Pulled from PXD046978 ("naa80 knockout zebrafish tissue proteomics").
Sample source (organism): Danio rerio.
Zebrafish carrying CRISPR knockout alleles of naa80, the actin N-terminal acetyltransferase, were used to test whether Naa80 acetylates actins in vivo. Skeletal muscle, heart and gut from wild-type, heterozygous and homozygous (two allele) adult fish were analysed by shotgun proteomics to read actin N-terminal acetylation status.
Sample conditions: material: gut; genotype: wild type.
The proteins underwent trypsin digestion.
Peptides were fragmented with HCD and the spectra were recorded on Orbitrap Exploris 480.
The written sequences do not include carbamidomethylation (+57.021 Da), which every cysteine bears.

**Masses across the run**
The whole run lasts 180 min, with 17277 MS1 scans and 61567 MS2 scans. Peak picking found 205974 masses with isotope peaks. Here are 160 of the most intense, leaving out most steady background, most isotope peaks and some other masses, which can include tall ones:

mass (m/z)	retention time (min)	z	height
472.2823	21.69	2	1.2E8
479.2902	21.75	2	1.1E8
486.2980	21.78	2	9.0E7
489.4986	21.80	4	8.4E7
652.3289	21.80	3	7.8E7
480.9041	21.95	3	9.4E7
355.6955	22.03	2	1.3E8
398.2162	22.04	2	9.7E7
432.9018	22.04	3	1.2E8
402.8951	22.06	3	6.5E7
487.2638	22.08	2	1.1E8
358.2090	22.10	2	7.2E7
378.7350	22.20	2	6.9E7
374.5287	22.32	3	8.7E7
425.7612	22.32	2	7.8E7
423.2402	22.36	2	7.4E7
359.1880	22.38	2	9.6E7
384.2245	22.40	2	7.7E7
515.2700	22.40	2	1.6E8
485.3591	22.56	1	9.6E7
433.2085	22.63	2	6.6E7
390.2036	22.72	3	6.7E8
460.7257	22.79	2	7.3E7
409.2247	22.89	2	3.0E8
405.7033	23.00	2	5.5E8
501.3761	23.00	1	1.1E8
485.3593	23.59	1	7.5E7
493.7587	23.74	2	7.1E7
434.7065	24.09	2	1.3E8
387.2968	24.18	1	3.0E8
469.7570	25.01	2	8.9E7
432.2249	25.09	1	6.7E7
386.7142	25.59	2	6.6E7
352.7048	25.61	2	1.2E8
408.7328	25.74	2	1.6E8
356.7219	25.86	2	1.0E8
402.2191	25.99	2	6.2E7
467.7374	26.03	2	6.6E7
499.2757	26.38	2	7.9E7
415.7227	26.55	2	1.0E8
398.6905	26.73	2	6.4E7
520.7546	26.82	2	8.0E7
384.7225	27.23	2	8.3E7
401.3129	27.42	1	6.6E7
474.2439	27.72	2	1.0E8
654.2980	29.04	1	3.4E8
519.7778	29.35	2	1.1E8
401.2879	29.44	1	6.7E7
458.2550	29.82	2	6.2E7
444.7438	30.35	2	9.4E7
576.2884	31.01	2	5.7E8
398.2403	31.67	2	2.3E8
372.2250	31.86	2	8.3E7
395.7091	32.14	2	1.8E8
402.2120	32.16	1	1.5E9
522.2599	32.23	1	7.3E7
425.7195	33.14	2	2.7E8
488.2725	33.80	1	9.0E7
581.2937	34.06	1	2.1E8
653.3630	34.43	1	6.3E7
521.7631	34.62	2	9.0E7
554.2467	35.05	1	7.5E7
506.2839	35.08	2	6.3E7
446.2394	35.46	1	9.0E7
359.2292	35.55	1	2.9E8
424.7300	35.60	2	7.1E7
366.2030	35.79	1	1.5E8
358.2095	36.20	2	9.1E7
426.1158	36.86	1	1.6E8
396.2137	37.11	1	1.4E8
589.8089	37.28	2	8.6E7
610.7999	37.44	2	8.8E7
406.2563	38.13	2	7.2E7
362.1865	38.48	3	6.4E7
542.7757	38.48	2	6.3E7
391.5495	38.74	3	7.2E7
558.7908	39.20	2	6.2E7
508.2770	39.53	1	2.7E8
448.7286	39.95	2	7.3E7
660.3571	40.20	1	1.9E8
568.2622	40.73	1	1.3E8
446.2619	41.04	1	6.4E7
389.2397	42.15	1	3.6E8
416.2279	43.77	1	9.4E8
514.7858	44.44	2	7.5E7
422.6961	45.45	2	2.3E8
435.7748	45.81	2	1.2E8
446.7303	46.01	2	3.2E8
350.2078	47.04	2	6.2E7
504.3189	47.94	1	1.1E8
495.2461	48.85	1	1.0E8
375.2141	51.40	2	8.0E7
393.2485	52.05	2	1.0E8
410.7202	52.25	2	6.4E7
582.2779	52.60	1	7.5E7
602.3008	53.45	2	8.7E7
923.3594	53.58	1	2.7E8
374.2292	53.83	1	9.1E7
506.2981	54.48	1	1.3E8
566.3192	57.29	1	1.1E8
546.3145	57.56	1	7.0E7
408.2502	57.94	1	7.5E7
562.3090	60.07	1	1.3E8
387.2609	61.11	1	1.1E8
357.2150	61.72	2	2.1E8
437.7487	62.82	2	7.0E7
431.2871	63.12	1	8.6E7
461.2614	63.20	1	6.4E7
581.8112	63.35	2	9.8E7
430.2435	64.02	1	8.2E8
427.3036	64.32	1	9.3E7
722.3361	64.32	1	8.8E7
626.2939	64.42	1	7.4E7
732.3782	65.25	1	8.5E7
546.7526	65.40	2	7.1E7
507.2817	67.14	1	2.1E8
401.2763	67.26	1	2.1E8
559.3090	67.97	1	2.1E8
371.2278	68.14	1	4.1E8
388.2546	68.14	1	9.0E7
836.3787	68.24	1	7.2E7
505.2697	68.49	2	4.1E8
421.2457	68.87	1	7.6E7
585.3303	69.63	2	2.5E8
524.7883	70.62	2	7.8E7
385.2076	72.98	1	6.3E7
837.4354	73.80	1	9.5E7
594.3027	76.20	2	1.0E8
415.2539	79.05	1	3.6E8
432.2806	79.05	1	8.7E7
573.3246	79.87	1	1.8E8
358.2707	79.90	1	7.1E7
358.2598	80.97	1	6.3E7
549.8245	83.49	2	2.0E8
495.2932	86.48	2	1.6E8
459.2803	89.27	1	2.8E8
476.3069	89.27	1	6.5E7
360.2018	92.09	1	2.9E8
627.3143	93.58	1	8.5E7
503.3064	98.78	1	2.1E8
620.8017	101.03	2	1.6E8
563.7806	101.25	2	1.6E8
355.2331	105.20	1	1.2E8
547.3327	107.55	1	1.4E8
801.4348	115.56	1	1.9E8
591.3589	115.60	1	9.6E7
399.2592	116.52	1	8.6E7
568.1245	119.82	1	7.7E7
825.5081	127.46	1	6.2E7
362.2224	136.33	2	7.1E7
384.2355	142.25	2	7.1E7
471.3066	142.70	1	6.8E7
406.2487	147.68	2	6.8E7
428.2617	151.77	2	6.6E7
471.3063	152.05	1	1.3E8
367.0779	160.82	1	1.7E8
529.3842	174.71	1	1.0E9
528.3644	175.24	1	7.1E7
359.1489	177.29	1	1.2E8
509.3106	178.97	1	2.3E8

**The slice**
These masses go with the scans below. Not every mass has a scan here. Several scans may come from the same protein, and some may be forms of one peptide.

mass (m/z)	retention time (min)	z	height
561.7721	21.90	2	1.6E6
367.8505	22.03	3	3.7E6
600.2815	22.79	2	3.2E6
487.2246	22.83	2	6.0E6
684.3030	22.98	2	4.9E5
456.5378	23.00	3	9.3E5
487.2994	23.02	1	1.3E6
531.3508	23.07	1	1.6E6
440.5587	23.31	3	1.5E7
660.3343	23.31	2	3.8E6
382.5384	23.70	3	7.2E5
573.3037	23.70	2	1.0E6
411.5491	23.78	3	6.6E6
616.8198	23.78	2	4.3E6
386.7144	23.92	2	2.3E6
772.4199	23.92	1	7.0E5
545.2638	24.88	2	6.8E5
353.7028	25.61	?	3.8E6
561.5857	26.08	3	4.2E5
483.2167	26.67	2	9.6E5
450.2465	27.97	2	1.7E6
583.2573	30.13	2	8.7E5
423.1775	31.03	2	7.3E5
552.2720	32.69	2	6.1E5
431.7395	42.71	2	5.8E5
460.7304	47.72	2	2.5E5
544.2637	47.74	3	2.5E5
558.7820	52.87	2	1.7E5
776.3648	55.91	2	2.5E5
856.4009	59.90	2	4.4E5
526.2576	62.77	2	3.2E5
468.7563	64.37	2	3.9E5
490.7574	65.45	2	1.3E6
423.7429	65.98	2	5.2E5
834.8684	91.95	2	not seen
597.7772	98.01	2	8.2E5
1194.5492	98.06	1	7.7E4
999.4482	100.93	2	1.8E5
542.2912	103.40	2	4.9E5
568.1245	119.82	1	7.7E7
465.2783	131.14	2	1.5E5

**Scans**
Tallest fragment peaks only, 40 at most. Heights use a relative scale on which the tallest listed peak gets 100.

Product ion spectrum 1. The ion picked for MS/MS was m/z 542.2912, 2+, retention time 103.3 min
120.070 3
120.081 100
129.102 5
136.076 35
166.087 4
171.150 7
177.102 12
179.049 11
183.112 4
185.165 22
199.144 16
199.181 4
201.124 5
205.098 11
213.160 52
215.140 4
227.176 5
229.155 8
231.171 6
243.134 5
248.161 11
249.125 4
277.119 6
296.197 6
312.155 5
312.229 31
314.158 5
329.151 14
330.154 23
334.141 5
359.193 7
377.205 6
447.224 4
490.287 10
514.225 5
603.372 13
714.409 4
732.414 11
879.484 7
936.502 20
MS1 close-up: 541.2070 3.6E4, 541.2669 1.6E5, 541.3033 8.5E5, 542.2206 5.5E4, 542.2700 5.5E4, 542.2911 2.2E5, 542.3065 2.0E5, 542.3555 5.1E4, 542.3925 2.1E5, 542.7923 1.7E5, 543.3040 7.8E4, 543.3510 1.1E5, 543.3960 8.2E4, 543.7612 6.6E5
Best candidate: FGFEIIETK
Confidence in the match: 99%
Assigned peaks:
mz,ion
248.161,y2
377.205,y3
490.287,y4
603.372,y5
732.414,y6
879.484,y7
936.502,y8
205.098,b2
129.102,y1-18
359.193,y3-18
714.409,y6-18
177.102,a2
199.181,internal-II-28
215.140,internal-EI-28
227.176,internal-II
243.134,internal-EI
249.125,internal-FE-28
277.119,internal-FE
334.141,internal-GFE
447.224,internal-GFEI
120.081,imm. F

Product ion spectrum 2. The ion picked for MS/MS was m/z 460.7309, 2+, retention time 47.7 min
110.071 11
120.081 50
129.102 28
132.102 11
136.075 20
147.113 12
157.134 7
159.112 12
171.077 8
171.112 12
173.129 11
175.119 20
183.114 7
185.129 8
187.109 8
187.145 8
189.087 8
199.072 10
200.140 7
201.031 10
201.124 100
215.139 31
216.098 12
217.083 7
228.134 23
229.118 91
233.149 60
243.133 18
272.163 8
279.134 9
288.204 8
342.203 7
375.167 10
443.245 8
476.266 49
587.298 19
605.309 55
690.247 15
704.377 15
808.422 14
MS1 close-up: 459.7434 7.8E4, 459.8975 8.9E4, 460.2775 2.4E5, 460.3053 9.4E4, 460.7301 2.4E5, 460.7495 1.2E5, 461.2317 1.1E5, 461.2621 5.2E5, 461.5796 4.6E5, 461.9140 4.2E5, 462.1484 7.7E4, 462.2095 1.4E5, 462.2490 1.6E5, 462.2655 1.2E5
Best candidate: ESVEGMLR
Confidence in the match: 99%
Assigned peaks:
mz,ion
175.119,y1
288.204,y2
476.266,y4
605.309,y5
704.377,y6
217.083,b2
587.298,y5-18
199.072,b2-18
189.087,a2

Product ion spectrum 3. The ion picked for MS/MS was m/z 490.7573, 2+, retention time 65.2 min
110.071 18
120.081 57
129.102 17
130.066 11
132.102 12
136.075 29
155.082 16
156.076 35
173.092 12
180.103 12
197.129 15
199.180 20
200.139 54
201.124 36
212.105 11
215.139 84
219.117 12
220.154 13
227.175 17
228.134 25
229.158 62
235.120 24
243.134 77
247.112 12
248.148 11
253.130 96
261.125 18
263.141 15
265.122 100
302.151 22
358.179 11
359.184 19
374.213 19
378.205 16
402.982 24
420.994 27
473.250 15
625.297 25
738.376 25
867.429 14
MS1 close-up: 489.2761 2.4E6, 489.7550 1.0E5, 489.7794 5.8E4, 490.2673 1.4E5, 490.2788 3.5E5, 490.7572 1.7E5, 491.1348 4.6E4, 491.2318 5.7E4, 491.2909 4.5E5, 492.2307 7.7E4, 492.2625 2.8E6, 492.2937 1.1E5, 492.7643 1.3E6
Best candidate: IELGDVTPH
Confidence in the match: 99%
Assigned peaks:
mz,ion
156.076,y1
253.130,y2
625.297,y6
738.376,y7
867.429,y8
243.134,b2
235.120,y2-18
215.139,a2
110.071,imm. H

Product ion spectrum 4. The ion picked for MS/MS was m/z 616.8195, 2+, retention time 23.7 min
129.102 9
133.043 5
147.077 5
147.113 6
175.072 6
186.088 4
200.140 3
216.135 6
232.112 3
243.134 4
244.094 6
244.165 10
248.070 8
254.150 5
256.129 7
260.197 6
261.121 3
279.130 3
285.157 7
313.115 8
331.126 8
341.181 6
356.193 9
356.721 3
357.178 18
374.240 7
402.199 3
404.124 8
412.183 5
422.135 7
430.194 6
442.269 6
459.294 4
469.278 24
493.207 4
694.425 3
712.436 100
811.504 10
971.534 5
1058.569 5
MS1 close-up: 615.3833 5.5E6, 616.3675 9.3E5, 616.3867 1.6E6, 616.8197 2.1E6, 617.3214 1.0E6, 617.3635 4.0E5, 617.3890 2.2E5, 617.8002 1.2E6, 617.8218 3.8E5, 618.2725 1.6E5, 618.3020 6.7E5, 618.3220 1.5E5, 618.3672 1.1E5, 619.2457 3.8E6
Best candidate: SSSCVPGVSKPK
Confidence in the match: 99%
Assigned peaks:
mz,ion
147.113,y1
244.165,y2
459.294,y4
712.436,y7
356.721,y7^2
811.504,y8
971.534,y9
1058.569,y10
175.072,b2
422.135,b4
129.102,y1-18
442.269,y4-17
694.425,y7-18
244.094,b3-18
404.124,b4-18
147.077,a2
216.135,internal-SK
248.070,internal-SC
254.150,internal-VPG
341.181,internal-PGVS
469.278,internal-PGVSK
133.043,imm. C(cam)

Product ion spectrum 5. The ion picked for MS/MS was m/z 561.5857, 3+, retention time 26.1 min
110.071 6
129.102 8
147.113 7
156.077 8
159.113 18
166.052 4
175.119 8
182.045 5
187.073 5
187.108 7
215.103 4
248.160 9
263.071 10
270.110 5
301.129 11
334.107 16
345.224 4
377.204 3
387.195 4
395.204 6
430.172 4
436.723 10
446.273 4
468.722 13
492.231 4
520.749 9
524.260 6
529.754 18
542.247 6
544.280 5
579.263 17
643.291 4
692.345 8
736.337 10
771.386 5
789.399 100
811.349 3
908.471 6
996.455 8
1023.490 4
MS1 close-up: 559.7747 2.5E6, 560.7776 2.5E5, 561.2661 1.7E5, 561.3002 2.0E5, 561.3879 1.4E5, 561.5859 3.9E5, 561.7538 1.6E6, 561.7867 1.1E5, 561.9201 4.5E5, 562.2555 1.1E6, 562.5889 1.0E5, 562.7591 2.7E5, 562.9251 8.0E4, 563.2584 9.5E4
Best candidate: SVEENQPYPDHPDR
Confidence in the match: 85%
Assigned peaks:
mz,ion
175.119,y1
387.195,y3
524.260,y4
736.337,y6
996.455,y8
187.108,b2
159.113,a2
110.071,imm. H

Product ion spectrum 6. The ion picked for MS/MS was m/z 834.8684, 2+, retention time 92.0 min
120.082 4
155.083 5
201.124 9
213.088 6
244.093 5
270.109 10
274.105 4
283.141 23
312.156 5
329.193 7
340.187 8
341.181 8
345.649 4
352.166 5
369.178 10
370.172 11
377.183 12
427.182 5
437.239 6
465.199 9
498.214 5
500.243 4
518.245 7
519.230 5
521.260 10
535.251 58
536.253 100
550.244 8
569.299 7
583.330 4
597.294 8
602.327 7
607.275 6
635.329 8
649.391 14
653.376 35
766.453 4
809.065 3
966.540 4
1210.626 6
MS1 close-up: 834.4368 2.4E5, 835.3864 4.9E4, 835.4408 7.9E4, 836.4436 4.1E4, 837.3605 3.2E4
Best candidate: none found

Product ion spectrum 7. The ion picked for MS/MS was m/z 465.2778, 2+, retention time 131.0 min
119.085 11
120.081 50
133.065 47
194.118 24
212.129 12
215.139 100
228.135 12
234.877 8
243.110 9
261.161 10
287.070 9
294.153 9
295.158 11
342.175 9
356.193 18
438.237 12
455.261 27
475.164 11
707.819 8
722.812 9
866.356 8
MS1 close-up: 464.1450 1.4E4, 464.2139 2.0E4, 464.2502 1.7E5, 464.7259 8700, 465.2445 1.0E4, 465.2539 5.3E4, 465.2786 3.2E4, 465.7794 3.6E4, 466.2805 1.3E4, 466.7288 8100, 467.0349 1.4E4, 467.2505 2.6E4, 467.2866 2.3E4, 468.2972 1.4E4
Best candidate: LNQVIFPV
Confidence in the match: 98%
Assigned peaks:
mz,ion
215.139,y2
228.135,b2
356.193,b3
455.261,b4
438.237,b4-17
243.110,internal-NQ
261.161,internal-IF
342.175,internal-NQV
120.081,imm. F

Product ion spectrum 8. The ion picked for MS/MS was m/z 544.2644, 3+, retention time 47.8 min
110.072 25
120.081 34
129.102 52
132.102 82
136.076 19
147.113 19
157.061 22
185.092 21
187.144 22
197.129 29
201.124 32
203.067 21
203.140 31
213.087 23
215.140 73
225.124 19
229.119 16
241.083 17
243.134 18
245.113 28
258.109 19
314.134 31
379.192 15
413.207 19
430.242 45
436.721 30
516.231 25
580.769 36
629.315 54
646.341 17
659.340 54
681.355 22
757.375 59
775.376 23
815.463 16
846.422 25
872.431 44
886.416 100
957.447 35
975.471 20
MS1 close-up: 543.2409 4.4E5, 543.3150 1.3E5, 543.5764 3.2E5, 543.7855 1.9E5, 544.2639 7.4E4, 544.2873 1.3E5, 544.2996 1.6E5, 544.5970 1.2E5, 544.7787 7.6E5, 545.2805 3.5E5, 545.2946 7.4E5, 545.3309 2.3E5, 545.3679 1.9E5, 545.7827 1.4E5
Best candidate: ELDLSYNHPGDSGVK
Confidence in the match: 90%
Assigned peaks:
mz,ion
147.113,y1
659.340,y7
580.769,y11^2
243.134,b2
129.102,y1-18
225.124,b2-18
215.140,a2
110.072,imm. H
136.076,imm. Y

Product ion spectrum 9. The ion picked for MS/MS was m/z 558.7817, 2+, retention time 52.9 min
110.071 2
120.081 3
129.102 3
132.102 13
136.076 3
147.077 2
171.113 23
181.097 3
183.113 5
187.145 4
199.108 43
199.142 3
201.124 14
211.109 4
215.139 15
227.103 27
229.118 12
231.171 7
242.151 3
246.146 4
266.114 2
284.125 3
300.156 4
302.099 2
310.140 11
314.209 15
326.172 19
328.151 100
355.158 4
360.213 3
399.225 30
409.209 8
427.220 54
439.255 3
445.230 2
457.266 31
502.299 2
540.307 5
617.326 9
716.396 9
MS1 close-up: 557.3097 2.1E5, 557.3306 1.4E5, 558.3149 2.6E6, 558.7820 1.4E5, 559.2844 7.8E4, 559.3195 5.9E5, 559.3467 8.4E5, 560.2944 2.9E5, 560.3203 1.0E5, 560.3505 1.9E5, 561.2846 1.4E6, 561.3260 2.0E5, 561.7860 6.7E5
Best candidate: EGDVVDVVER
Confidence in the match: 70%
Assigned peaks:
mz,ion
502.299,y4
617.326,y5
716.396,y6
302.099,b3
300.156,y5-18^2
399.225,y7-18^2

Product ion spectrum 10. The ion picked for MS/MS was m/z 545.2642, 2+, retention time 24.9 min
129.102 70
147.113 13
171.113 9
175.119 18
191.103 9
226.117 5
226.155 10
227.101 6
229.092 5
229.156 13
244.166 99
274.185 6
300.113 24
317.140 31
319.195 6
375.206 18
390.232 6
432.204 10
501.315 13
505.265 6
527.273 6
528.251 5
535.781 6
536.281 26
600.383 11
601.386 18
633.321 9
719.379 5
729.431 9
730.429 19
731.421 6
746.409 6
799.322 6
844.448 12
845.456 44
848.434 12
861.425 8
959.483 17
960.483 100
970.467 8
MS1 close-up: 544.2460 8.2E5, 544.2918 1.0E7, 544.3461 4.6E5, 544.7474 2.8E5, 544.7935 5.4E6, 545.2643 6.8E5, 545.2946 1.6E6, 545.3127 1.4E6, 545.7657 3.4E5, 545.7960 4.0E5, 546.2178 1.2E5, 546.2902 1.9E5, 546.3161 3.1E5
Best candidate: NNDLQDSGVK
Confidence in the match: 90%
Assigned peaks:
mz,ion
147.113,y1
390.232,y4
505.265,y5
633.321,y6
746.409,y7
861.425,y8
229.092,b2
129.102,y1-18
229.156,y2-17
Likely interfering peptide: KDDEVQVVR/2 at m/z 544.29, with y1 175.119, y2 274.185, y4 501.315, y5 600.383, y6 729.431, y7 844.448, y8 959.483

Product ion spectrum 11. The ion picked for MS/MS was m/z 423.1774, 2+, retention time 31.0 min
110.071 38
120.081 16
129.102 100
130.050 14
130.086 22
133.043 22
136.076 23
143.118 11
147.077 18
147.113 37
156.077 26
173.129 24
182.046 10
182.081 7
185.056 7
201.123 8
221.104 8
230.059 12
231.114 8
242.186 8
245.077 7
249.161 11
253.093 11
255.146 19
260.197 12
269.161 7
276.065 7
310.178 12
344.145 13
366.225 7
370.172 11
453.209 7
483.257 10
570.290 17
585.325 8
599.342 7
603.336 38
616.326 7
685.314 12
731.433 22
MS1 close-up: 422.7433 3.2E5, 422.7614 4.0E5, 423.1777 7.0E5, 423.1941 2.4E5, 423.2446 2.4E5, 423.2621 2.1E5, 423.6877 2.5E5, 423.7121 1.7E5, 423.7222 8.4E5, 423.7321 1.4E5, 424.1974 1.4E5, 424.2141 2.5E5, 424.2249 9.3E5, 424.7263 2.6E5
Best candidate: CDSLDHV
Confidence in the match: 90%
Assigned peaks:
mz,ion
255.146,y2
370.172,y3
483.257,y4
570.290,y5
685.314,y6
276.065,b2
133.043,a1
453.209,internal-SLDH
110.071,imm. H

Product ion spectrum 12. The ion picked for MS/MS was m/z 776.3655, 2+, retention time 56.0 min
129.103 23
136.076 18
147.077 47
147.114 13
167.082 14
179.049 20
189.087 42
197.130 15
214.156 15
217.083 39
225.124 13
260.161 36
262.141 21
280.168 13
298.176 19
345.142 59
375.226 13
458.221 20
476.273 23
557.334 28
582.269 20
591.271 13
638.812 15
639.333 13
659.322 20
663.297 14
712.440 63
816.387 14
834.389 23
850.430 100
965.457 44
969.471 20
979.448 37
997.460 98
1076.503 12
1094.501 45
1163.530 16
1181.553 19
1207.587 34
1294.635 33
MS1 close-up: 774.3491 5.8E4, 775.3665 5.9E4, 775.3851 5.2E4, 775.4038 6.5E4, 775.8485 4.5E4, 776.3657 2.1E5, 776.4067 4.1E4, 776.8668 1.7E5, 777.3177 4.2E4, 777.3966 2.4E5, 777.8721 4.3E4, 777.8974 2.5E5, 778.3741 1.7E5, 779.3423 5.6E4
Best candidate: SEQLEDPNYTLDK
Confidence in the match: 99%
Assigned peaks:
mz,ion
147.114,y1
262.141,y2
375.226,y3
476.273,y4
639.333,y5
850.430,y7
965.457,y8
1094.501,y9
1207.587,y10
217.083,b2
345.142,b3
458.221,b4
129.103,y1-18
1076.503,y9-18
659.322,y11-18^2
189.087,a2
136.076,imm. Y

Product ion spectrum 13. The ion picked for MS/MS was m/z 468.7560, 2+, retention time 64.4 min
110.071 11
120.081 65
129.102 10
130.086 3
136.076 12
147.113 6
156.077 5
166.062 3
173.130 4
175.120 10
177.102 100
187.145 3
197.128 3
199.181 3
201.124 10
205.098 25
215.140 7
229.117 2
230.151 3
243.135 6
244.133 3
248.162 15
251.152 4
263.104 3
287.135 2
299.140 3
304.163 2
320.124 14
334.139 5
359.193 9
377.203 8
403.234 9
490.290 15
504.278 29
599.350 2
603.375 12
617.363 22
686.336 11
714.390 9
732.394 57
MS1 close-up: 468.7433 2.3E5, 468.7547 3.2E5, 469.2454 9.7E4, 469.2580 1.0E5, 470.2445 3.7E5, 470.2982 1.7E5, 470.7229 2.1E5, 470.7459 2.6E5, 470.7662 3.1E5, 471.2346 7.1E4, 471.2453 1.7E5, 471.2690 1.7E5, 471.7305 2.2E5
Relative to scan 1, the neutral mass is about 147.07 Da lighter. Recurring here: scan 1's y2, y3, y4 and y5.
Best candidate: GFEIIETK
Confidence in the match: 99%
Assigned peaks:
mz,ion
147.113,y1
248.162,y2
377.203,y3
490.290,y4
603.375,y5
205.098,b2
334.139,b3
129.102,y1-18
130.086,y1-17
230.151,y2-18
359.193,y3-18
177.102,a2
215.140,internal-EI-28
243.135,internal-EI
120.081,imm. F

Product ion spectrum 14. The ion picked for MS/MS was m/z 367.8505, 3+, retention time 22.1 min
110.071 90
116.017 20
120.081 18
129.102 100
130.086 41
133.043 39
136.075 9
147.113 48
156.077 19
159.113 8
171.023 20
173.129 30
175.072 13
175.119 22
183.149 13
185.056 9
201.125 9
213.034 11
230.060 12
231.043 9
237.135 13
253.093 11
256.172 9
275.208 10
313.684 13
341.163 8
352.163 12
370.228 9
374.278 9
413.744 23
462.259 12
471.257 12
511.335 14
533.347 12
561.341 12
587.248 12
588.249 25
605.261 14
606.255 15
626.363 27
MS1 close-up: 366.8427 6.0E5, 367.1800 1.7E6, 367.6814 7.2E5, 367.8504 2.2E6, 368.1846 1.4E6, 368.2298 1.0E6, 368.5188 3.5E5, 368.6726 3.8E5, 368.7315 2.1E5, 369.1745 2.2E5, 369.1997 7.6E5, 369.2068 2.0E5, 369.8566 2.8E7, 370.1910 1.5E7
Best candidate: CDSLDHVKK
Confidence in the match: 99%
Assigned peaks:
mz,ion
147.113,y1
275.208,y2
374.278,y3
511.335,y4
256.172,y4^2
626.363,y5
313.684,y5^2
370.228,y6^2
413.744,y7^2
471.257,y8^2
129.102,y1-18
130.086,y1-17
133.043,a1
173.129,internal-SL-28
201.125,internal-SL
237.135,internal-HV
253.093,internal-DH
352.163,internal-DHV
110.071,imm. H

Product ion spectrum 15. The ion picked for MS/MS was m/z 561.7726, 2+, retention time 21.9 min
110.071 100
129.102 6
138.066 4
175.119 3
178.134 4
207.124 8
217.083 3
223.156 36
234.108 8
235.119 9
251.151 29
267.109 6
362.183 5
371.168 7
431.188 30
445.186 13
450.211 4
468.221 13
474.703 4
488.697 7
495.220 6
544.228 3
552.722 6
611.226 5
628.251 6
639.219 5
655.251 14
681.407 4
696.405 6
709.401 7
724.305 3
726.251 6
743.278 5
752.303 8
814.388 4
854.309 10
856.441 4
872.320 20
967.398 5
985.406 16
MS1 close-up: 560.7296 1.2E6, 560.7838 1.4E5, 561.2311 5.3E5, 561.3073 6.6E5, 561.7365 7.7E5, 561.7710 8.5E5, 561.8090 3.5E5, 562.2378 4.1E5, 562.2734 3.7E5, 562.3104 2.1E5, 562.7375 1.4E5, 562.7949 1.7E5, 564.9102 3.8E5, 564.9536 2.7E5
Best candidate: none found

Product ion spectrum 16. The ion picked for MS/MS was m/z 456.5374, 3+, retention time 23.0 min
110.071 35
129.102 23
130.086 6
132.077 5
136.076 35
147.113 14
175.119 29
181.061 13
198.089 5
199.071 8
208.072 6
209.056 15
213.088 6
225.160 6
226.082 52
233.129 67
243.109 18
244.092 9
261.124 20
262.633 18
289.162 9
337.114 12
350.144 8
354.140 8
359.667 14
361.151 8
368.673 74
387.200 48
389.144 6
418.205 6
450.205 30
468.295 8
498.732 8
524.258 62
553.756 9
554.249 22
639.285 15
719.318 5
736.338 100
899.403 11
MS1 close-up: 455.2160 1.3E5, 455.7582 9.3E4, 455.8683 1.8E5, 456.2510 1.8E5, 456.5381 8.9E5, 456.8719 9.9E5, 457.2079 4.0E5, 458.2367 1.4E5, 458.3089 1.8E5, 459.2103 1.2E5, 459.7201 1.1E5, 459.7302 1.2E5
Relative to scan 5, the neutral mass is about 315.14 Da lighter. Shared peaks include that scan's y1, y3, y4 and y6.
Best candidate: ENQPYPDHPDR
Confidence in the match: 99%
Assigned peaks:
mz,ion
175.119,y1
387.200,y3
524.258,y4
262.633,y4^2
639.285,y5
736.338,y6
368.673,y6^2
899.403,y7
450.205,y7^2
498.732,y8^2
244.092,b2
719.318,y6-17
359.667,y6-18^2
553.756,y9-18^2
554.249,y9-17^2
226.082,b2-18
354.140,b3-18
213.088,internal-PD
233.129,internal-PY-28
243.109,internal-NQ
261.124,internal-PY
350.144,internal-PDH
110.071,imm. H
136.076,imm. Y

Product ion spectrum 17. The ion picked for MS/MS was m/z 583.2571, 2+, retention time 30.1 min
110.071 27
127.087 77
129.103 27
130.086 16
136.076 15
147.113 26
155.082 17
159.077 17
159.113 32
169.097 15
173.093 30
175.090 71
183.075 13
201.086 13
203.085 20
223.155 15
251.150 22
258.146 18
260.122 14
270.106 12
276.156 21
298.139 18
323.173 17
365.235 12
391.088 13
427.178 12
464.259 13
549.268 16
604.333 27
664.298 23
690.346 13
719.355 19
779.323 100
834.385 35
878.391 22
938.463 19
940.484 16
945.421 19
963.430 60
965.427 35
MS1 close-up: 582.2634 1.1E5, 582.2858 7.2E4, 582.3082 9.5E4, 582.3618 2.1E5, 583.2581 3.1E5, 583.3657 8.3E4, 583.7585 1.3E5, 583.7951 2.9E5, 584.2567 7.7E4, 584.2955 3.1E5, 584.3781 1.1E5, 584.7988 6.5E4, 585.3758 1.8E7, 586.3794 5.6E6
Best candidate: EASVDDCIEK
Confidence in the match: 99%
Assigned peaks:
mz,ion
147.113,y1
276.156,y2
549.268,y4
664.298,y5
779.323,y6
878.391,y7
965.427,y8
201.086,b2
129.103,y1-18
130.086,y1-17
258.146,y2-18
183.075,b2-18
270.106,b3-18
173.093,a2
260.122,a3
391.088,internal-DDC

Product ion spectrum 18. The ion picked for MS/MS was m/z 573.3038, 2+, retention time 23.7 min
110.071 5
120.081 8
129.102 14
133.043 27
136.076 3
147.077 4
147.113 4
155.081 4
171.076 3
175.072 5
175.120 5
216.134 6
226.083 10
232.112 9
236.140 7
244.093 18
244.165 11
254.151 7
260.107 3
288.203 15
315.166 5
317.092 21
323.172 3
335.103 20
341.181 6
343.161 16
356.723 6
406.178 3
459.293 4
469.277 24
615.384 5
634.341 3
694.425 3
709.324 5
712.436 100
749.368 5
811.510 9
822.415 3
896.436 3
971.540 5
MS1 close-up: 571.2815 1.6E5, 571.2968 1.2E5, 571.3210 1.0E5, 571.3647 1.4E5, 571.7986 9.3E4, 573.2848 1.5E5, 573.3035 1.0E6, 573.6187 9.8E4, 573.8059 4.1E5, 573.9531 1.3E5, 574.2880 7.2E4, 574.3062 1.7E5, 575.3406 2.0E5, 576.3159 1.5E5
Relative to scan 4, this peptide measures about 87.03 Da lighter. Shared peaks include scan 4's b2, y1, y2, y4, y7, y7^2, y8 and y9. Shifted by that mass: scan 4's b4 to 335.103 (b3 here).
Best candidate: SSCVPGVSKPK
Confidence in the match: 99%
Assigned peaks:
mz,ion
147.113,y1
244.165,y2
459.293,y4
615.384,y6
712.436,y7
356.723,y7^2
811.510,y8
971.540,y9
175.072,b2
335.103,b3
129.102,y1-18
694.425,y7-18
317.092,b3-18
147.077,a2
155.081,internal-PG
216.134,internal-SK
232.112,internal-CV-28
254.151,internal-VPG
260.107,internal-CV
341.181,internal-PGVS
469.277,internal-PGVSK
133.043,imm. C(cam)

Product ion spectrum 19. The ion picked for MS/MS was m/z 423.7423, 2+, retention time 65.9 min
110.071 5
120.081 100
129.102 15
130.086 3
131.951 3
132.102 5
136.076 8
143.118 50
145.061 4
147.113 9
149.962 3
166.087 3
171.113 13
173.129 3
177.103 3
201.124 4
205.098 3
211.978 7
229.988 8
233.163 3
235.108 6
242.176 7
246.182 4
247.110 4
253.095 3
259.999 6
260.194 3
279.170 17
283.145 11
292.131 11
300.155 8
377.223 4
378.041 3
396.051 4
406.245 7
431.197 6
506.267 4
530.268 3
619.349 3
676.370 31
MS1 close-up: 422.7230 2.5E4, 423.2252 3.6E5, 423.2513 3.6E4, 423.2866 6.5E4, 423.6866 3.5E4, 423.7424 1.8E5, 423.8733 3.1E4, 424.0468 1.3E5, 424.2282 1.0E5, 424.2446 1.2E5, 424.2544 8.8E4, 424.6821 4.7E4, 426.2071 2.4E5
Best candidate: GLGLEMVK
Confidence in the match: 99%
Assigned peaks:
mz,ion
147.113,y1
246.182,y2
377.223,y3
506.267,y4
619.349,y5
676.370,y6
171.113,b2
129.102,y1-18
130.086,y1-17
143.118,a2
300.155,internal-GLE
431.197,internal-GLEM

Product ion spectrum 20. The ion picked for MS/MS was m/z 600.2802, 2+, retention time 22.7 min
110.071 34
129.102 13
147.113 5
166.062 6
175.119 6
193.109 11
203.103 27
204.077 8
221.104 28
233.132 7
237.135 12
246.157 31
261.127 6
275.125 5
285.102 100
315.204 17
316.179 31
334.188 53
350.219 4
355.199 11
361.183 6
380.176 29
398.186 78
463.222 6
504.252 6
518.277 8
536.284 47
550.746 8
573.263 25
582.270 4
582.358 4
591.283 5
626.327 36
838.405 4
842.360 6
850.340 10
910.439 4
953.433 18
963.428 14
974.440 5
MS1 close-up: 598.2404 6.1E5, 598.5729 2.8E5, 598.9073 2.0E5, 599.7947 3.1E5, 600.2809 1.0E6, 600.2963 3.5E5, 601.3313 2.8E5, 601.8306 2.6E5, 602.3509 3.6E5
Best candidate: VHISEDEEGGK
Confidence in the match: 55%
Assigned peaks:
mz,ion
147.113,y1
850.340,y8
963.428,y9
550.746,y10^2
237.135,b2
350.219,b3
129.102,y1-18
110.071,imm. H

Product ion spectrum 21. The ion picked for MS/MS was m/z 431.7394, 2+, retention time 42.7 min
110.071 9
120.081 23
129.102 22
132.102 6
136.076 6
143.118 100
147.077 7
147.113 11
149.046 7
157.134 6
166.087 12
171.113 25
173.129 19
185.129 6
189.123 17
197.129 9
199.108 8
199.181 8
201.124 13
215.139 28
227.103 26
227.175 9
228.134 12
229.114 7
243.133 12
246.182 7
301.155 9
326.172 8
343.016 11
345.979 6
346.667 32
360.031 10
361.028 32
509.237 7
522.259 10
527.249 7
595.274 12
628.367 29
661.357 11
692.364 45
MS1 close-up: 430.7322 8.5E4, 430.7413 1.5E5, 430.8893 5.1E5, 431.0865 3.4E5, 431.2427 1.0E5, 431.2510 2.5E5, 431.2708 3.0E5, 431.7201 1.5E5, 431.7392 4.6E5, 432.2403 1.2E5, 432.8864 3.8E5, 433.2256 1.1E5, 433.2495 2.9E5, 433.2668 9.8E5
Compared with scan 19, this peptide measures about 15.99 Da heavier. Shared peaks include scan 19's b2, y1 and y2. Shifted by that mass: that scan's y4 to 522.259, y6 to 692.364.
Best candidate: GLGLEM[+15.9949]VK
Confidence in the match: 98%
Assigned peaks:
mz,ion
147.113,y1
246.182,y2
522.259,y4
692.364,y6
171.113,b2
228.134,b3
129.102,y1-18
628.367,y6-64
143.118,a2

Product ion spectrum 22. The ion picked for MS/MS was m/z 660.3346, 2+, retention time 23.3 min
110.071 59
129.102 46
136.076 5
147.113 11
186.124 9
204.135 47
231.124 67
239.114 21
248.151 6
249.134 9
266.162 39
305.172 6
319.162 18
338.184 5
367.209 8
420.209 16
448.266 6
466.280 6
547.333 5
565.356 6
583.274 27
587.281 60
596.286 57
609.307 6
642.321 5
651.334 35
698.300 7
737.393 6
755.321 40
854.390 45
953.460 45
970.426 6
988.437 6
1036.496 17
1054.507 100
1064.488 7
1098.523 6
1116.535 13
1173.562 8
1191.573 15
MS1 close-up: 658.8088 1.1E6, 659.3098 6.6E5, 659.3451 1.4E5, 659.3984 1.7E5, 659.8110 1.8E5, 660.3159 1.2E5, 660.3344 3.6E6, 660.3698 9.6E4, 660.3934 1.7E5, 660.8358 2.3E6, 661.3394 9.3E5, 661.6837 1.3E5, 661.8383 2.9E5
Best candidate: KHTVVGDYTDGK
Confidence in the match: 99%
Assigned peaks:
mz,ion
147.113,y1
204.135,y2
319.162,y3
420.209,y4
583.274,y5
698.300,y6
755.321,y7
854.390,y8
953.460,y9
1054.507,y10
1191.573,y11
596.286,y11^2
266.162,b2
367.209,b3
466.280,b4
737.393,b7
1116.535,b10
1173.562,b11
587.281,b11^2
129.102,y1-18
186.124,y2-18
1036.496,y10-18
248.151,b2-18
249.134,b2-17
448.266,b4-18
547.333,b5-18
1098.523,b10-18
651.334,p-18^2
239.114,internal-HT
338.184,internal-HTV
110.071,imm. H
136.076,imm. Y

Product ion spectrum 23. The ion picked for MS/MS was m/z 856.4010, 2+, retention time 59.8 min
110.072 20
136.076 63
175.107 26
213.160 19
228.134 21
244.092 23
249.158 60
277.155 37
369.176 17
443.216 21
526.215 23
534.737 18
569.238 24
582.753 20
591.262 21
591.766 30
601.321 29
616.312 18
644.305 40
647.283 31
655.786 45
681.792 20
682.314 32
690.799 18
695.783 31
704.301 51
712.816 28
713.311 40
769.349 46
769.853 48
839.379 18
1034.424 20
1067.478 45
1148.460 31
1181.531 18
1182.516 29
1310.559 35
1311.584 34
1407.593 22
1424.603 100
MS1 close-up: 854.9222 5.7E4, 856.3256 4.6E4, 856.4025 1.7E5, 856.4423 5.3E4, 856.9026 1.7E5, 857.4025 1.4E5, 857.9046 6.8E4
Best candidate: YLTEHPDPNNENIVG
Confidence in the match: 99%
Assigned peaks:
mz,ion
175.107,y2
277.155,b2
644.305,b5
1067.478,b9
1181.531,b10
591.262,b10^2
1310.559,b11
655.786,b11^2
1424.603,b12
712.816,b12^2
769.349,b13^2
839.379,y8-17
582.753,b10-17^2
647.283,b11-17^2
1407.593,b12-17
704.301,b12-17^2
249.158,a2
616.312,a5
213.160,internal-IV
228.134,internal-NI
244.092,internal-NE
682.314,internal-PNNENI
110.072,imm. H
136.076,imm. Y
591.766,b10^2+i
769.853,b13^2+i

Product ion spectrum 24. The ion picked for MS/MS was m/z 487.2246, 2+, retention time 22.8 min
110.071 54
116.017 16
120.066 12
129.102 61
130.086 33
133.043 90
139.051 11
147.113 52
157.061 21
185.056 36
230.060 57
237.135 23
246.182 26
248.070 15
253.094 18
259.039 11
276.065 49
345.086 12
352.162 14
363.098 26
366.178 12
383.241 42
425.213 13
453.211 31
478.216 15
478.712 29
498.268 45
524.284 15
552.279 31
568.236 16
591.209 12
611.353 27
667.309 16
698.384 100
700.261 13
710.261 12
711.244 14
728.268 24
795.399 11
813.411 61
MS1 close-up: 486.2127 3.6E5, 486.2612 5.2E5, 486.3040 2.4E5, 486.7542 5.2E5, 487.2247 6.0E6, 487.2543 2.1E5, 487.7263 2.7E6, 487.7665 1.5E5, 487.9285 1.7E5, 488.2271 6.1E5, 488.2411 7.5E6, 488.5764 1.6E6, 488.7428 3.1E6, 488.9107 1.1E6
Against scan 11, this peptide measures about 128.09 Da heavier. Recurring here: that scan's b2. Shifted by that mass: that scan's y2 to 383.241 (y3 here), y3 to 498.268 (y4 here), y4 to 611.353 (y5 here), y5 to 698.384 (y6 here), y6 to 813.411 (y7 here).
Best candidate: CDSLDHVK
Confidence in the match: 99%
Assigned peaks:
mz,ion
147.113,y1
246.182,y2
383.241,y3
498.268,y4
611.353,y5
698.384,y6
813.411,y7
276.065,b2
363.098,b3
591.209,b5
728.268,b6
129.102,y1-18
130.086,y1-17
795.399,y7-18
345.086,b3-18
710.261,b6-18
133.043,a1
248.070,a2
478.216,p-18^2
478.712,p-17^2
237.135,internal-HV
253.094,internal-DH
352.162,internal-DHV
366.178,internal-LDH
453.211,internal-SLDH
110.071,imm. H

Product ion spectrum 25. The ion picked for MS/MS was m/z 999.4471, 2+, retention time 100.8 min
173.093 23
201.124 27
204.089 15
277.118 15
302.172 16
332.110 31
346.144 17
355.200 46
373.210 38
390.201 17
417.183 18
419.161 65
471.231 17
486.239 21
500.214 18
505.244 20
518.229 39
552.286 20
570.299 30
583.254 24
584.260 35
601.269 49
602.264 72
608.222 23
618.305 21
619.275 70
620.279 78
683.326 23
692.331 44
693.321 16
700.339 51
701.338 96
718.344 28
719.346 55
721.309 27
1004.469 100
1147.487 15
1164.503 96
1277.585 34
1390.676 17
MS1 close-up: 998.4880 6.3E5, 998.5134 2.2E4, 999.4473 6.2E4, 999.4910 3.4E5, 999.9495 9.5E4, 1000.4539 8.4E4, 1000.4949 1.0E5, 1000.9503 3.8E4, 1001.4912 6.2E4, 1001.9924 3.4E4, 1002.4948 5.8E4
Best candidate: SEDFELICPNTPDTTMK
Confidence in the match: 90%
Assigned peaks:
mz,ion
692.331,y6
1004.469,y9
1164.503,y10
1277.585,y11
1390.676,y12
332.110,b3
608.222,b5
721.309,b6
1147.487,y10-17
390.201,internal-FEL

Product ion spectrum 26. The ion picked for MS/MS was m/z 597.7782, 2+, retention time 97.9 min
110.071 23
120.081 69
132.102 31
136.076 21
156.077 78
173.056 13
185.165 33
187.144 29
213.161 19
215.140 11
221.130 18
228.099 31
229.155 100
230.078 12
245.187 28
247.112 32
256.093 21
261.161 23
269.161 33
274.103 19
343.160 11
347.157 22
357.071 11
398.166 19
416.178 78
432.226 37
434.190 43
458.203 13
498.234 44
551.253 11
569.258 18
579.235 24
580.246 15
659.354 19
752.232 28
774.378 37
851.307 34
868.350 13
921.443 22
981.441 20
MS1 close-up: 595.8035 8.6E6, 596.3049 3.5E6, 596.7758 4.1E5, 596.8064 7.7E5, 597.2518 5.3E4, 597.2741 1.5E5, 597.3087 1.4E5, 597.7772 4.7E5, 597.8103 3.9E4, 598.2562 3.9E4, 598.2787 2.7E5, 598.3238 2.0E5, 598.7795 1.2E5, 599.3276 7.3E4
Best candidate: DGTFDNIYLH
Confidence in the match: 99%
Assigned peaks:
mz,ion
156.077,y1
269.161,y2
432.226,y3
659.354,y5
774.378,y6
921.443,y7
173.056,b2
274.103,b3
256.093,b3-18
343.160,internal-DNI
110.071,imm. H
120.081,imm. F
136.076,imm. Y

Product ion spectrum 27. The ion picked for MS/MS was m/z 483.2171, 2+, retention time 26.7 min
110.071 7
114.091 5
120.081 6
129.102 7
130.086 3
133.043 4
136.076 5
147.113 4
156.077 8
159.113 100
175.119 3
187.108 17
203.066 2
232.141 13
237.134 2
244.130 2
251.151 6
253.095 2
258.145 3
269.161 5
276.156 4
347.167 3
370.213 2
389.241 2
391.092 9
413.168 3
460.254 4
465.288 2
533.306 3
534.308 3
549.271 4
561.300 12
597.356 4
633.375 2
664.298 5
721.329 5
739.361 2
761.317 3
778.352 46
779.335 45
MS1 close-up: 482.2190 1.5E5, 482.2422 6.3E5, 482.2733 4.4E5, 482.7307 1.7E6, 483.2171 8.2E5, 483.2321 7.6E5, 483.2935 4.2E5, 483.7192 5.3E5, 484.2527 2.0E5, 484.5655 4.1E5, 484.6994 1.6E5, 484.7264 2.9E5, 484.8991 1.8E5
Compared with scan 17, this peptide measures about 200.08 Da lighter. Recurring here: that scan's y1, y2, y4 and y5.
Best candidate: SVDDCIEK
Confidence in the match: 99%
Assigned peaks:
mz,ion
147.113,y1
276.156,y2
389.241,y3
549.271,y4
664.298,y5
187.108,b2
129.102,y1-18
130.086,y1-17
258.145,y2-18
761.317,y6-18
159.113,a2
391.092,internal-DDC
133.043,imm. C(cam)

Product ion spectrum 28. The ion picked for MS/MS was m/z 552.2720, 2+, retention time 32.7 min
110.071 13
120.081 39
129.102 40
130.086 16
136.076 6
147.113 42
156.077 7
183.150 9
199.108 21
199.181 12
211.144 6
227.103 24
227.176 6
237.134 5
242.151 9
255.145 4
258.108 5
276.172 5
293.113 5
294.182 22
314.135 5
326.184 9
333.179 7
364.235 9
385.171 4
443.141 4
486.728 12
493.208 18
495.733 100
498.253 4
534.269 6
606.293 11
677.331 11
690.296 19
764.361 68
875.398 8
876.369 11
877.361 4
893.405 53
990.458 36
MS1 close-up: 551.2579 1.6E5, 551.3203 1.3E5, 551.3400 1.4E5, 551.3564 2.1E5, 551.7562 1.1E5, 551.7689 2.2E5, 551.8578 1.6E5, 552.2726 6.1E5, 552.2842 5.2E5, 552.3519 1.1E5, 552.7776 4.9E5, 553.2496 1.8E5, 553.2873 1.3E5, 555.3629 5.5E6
Best candidate: IPESAICGEK
Confidence in the match: 90%
Assigned peaks:
mz,ion
147.113,y1
333.179,y3
493.208,y4
606.293,y5
677.331,y6
764.361,y7
893.405,y8
990.458,y9
495.733,y9^2
211.144,b2
498.253,b5
129.102,y1-18
130.086,y1-17
875.398,y8-18
486.728,y9-18^2
183.150,a2
199.108,internal-PE-28
227.103,internal-PE
314.135,internal-PES
385.171,internal-PESA

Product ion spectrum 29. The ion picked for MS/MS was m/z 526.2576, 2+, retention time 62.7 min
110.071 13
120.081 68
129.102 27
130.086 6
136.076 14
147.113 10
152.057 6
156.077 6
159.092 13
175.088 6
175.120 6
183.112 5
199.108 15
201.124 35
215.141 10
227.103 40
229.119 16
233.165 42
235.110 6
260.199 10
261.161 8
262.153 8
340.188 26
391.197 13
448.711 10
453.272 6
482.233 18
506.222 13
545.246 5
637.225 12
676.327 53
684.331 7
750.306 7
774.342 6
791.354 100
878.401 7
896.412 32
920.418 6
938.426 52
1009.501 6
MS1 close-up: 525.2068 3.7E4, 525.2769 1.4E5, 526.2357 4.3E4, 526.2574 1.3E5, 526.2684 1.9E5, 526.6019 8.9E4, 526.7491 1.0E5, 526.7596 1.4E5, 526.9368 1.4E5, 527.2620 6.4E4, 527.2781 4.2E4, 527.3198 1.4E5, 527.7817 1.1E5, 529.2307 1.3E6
Best candidate: IFDGLDESR
Confidence in the match: 95%
Assigned peaks:
mz,ion
175.120,y1
262.153,y2
391.197,y3
506.222,y4
676.327,y6
791.354,y7
938.426,y8
261.161,b2
774.342,y7-17
920.418,y8-18
233.165,a2
201.124,internal-LD-28
229.119,internal-LD
120.081,imm. F

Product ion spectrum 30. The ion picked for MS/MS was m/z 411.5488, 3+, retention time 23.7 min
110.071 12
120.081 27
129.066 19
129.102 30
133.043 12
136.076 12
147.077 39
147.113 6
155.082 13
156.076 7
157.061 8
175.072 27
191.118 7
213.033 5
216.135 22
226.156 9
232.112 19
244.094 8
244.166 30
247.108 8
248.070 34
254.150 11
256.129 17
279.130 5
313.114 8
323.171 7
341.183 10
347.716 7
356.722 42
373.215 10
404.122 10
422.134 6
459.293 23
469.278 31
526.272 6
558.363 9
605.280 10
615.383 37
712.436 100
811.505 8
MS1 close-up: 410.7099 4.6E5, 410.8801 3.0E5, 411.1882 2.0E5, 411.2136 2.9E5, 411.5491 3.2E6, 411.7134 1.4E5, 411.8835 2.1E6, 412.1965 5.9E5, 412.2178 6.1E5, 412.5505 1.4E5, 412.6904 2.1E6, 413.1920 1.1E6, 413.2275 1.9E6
The same neutral mass as scan 4, at another charge and at about the same time. Shared peaks include that scan's b2, b4, y1, y2, y4, y7, y7^2 and y8.
Best candidate: SSSCVPGVSKPK
Confidence in the match: 99%
Assigned peaks:
mz,ion
147.113,y1
244.166,y2
459.293,y4
558.363,y5
615.383,y6
712.436,y7
356.722,y7^2
811.505,y8
175.072,b2
422.134,b4
129.102,y1-18
226.156,y2-18
347.716,y7-18^2
157.061,b2-18
244.094,b3-18
404.122,b4-18
147.077,a2
155.082,internal-PG
216.135,internal-SK
248.070,internal-SC
254.150,internal-VPG
341.183,internal-PGVS
469.278,internal-PGVSK
133.043,imm. C(cam)

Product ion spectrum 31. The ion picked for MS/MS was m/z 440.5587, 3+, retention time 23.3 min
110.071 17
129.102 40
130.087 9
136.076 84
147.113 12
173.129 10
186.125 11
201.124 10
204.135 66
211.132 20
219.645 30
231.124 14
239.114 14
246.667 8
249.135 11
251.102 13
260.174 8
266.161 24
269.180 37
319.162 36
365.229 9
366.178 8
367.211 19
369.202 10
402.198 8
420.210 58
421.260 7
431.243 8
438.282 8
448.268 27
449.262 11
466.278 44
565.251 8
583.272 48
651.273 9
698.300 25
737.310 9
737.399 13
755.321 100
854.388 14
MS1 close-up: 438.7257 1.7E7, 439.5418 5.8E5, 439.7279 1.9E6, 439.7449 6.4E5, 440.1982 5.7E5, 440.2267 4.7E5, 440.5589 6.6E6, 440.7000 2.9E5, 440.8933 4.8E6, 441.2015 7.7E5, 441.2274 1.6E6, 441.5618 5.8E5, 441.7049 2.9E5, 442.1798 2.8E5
Same neutral mass as scan 22, in a different charge state and at about the same time. Recurring here: that scan's y1, y2, y3, y4, y5, y6, y7 and y8.
Best candidate: KHTVVGDYTDGK
Confidence in the match: 99%
Assigned peaks:
mz,ion
147.113,y1
204.135,y2
319.162,y3
420.210,y4
583.272,y5
698.300,y6
755.321,y7
854.388,y8
266.161,b2
367.211,b3
466.278,b4
737.399,b7
369.202,b7^2
129.102,y1-18
130.087,y1-17
186.125,y2-18
402.198,y4-18
737.310,y7-18
249.135,b2-17
448.268,b4-18
438.282,a4
173.129,internal-TV-28
201.124,internal-TV
239.114,internal-HT
110.071,imm. H
136.076,imm. Y

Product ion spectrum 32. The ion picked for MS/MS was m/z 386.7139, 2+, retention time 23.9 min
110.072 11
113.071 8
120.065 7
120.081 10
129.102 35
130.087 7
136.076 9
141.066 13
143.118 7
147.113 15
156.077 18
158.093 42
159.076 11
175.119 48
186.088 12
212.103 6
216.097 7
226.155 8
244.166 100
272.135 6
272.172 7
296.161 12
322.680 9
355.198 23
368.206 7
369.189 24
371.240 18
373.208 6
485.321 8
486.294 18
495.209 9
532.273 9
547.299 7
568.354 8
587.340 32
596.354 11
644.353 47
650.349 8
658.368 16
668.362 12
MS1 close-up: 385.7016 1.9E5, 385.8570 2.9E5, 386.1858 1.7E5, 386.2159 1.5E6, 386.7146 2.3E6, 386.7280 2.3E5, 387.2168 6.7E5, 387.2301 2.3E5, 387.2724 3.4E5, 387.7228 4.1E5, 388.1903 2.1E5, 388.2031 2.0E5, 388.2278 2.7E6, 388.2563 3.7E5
Best candidate: NATLEPK
Confidence in the match: 99%
Assigned peaks:
mz,ion
147.113,y1
244.166,y2
373.208,y3
486.294,y4
587.340,y5
186.088,b2
129.102,y1-18
130.087,y1-17
226.155,y2-18
355.198,y3-18
158.093,a2

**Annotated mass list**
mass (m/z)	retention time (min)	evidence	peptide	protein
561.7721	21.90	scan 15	unknown	-
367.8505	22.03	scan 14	CDSLDHVKK	tfa
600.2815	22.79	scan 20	VHISEDEEGGK (uncertain)	exosc7, if the peptide is right
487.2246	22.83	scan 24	CDSLDHVK	tfa
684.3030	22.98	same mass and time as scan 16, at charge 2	ENQPYPDHPDR	Uncharacterized protein (A0AC58JA67)
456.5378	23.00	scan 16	ENQPYPDHPDR	Uncharacterized protein (A0AC58JA67)
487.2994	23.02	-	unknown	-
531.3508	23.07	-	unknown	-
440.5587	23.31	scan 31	KHTVVGDYTDGK	tfa
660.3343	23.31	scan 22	KHTVVGDYTDGK	tfa
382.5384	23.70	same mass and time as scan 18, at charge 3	SSCVPGVSKPK	tfa
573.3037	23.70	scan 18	SSCVPGVSKPK	tfa
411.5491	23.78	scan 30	SSSCVPGVSKPK	tfa
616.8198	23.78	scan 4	SSSCVPGVSKPK	tfa
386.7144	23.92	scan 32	NATLEPK	Uncharacterized protein LOC447817 (A0A0R4IXF5)
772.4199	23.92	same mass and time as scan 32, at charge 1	NATLEPK	Uncharacterized protein LOC447817 (A0A0R4IXF5)
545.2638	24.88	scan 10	NNDLQDSGVK	Uncharacterized protein (A0AC58JA67)
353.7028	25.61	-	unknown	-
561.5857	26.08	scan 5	SVEENQPYPDHPDR	Uncharacterized protein (A0AC58JA67)
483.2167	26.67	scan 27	SVDDCIEK	tfa
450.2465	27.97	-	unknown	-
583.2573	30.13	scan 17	EASVDDCIEK	tfa
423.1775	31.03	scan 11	CDSLDHV	tfa
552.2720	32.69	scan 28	IPESAICGEK	tfa
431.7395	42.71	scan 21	GLGLEM[+15.9949]VK	Uncharacterized protein LOC447817 (A0A0R4IXF5)
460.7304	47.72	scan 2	ESVEGMLR	Uncharacterized protein LOC447817 (A0A0R4IXF5)
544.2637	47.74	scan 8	ELDLSYNHPGDSGVK	Uncharacterized protein (A0AC58JA67)
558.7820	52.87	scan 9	EGDVVDVVER (uncertain)	sorbs2a, if the peptide is right
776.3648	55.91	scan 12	SEQLEDPNYTLDK	Uncharacterized protein (A0AC58JA67)
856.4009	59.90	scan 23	YLTEHPDPNNENIVG	prpf8
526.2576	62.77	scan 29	IFDGLDESR	Uncharacterized protein (A0AC58JA67)
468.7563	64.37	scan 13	GFEIIETK	naa50
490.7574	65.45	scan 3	IELGDVTPH	naa50
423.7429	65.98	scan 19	GLGLEMVK	Uncharacterized protein LOC447817 (A0A0R4IXF5)
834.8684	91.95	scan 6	unknown	-
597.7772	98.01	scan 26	DGTFDNIYLH	naa50
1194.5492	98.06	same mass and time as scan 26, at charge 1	DGTFDNIYLH	naa50
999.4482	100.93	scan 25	SEDFELICPNTPDTTMK	tfa
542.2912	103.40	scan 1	FGFEIIETK	naa50
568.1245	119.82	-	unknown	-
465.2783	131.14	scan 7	LNQVIFPV	naa50

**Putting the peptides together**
- Scans 1, 3, 7, 13 and 26: 5 peptides of N-alpha-acetyltransferase 50 (naa50, Q6DBY2). These scans cover residues 5-13, 21-28, 102-111 and 126-134 of its 168 residues.
- Scans 2, 19, 21 and 32: 3 peptides of Uncharacterized protein LOC447817 (zgc:92161, A0A0R4IXF5). These scans cover residues 17-24 and 221-235 of its 258 residues.
- Scans 4, 11, 14, 17, 18, 22, 24, 25, 27, 28, 30 and 31: 10 peptides of Serotransferrin (tfa, B8JL43). These scans cover residues 165-176, 351-359, 364-373, 455-464, 533-544 and 554-570 of its 673 residues.
- Scans 5, 8, 10, 12, 16 and 29: 6 peptides of Uncharacterized protein (LOC137491564, A0AC58JA67). These scans cover residues 290-298, 911-920, 1080-1094, 1097-1109 and 1153-1166 of its 1301 residues.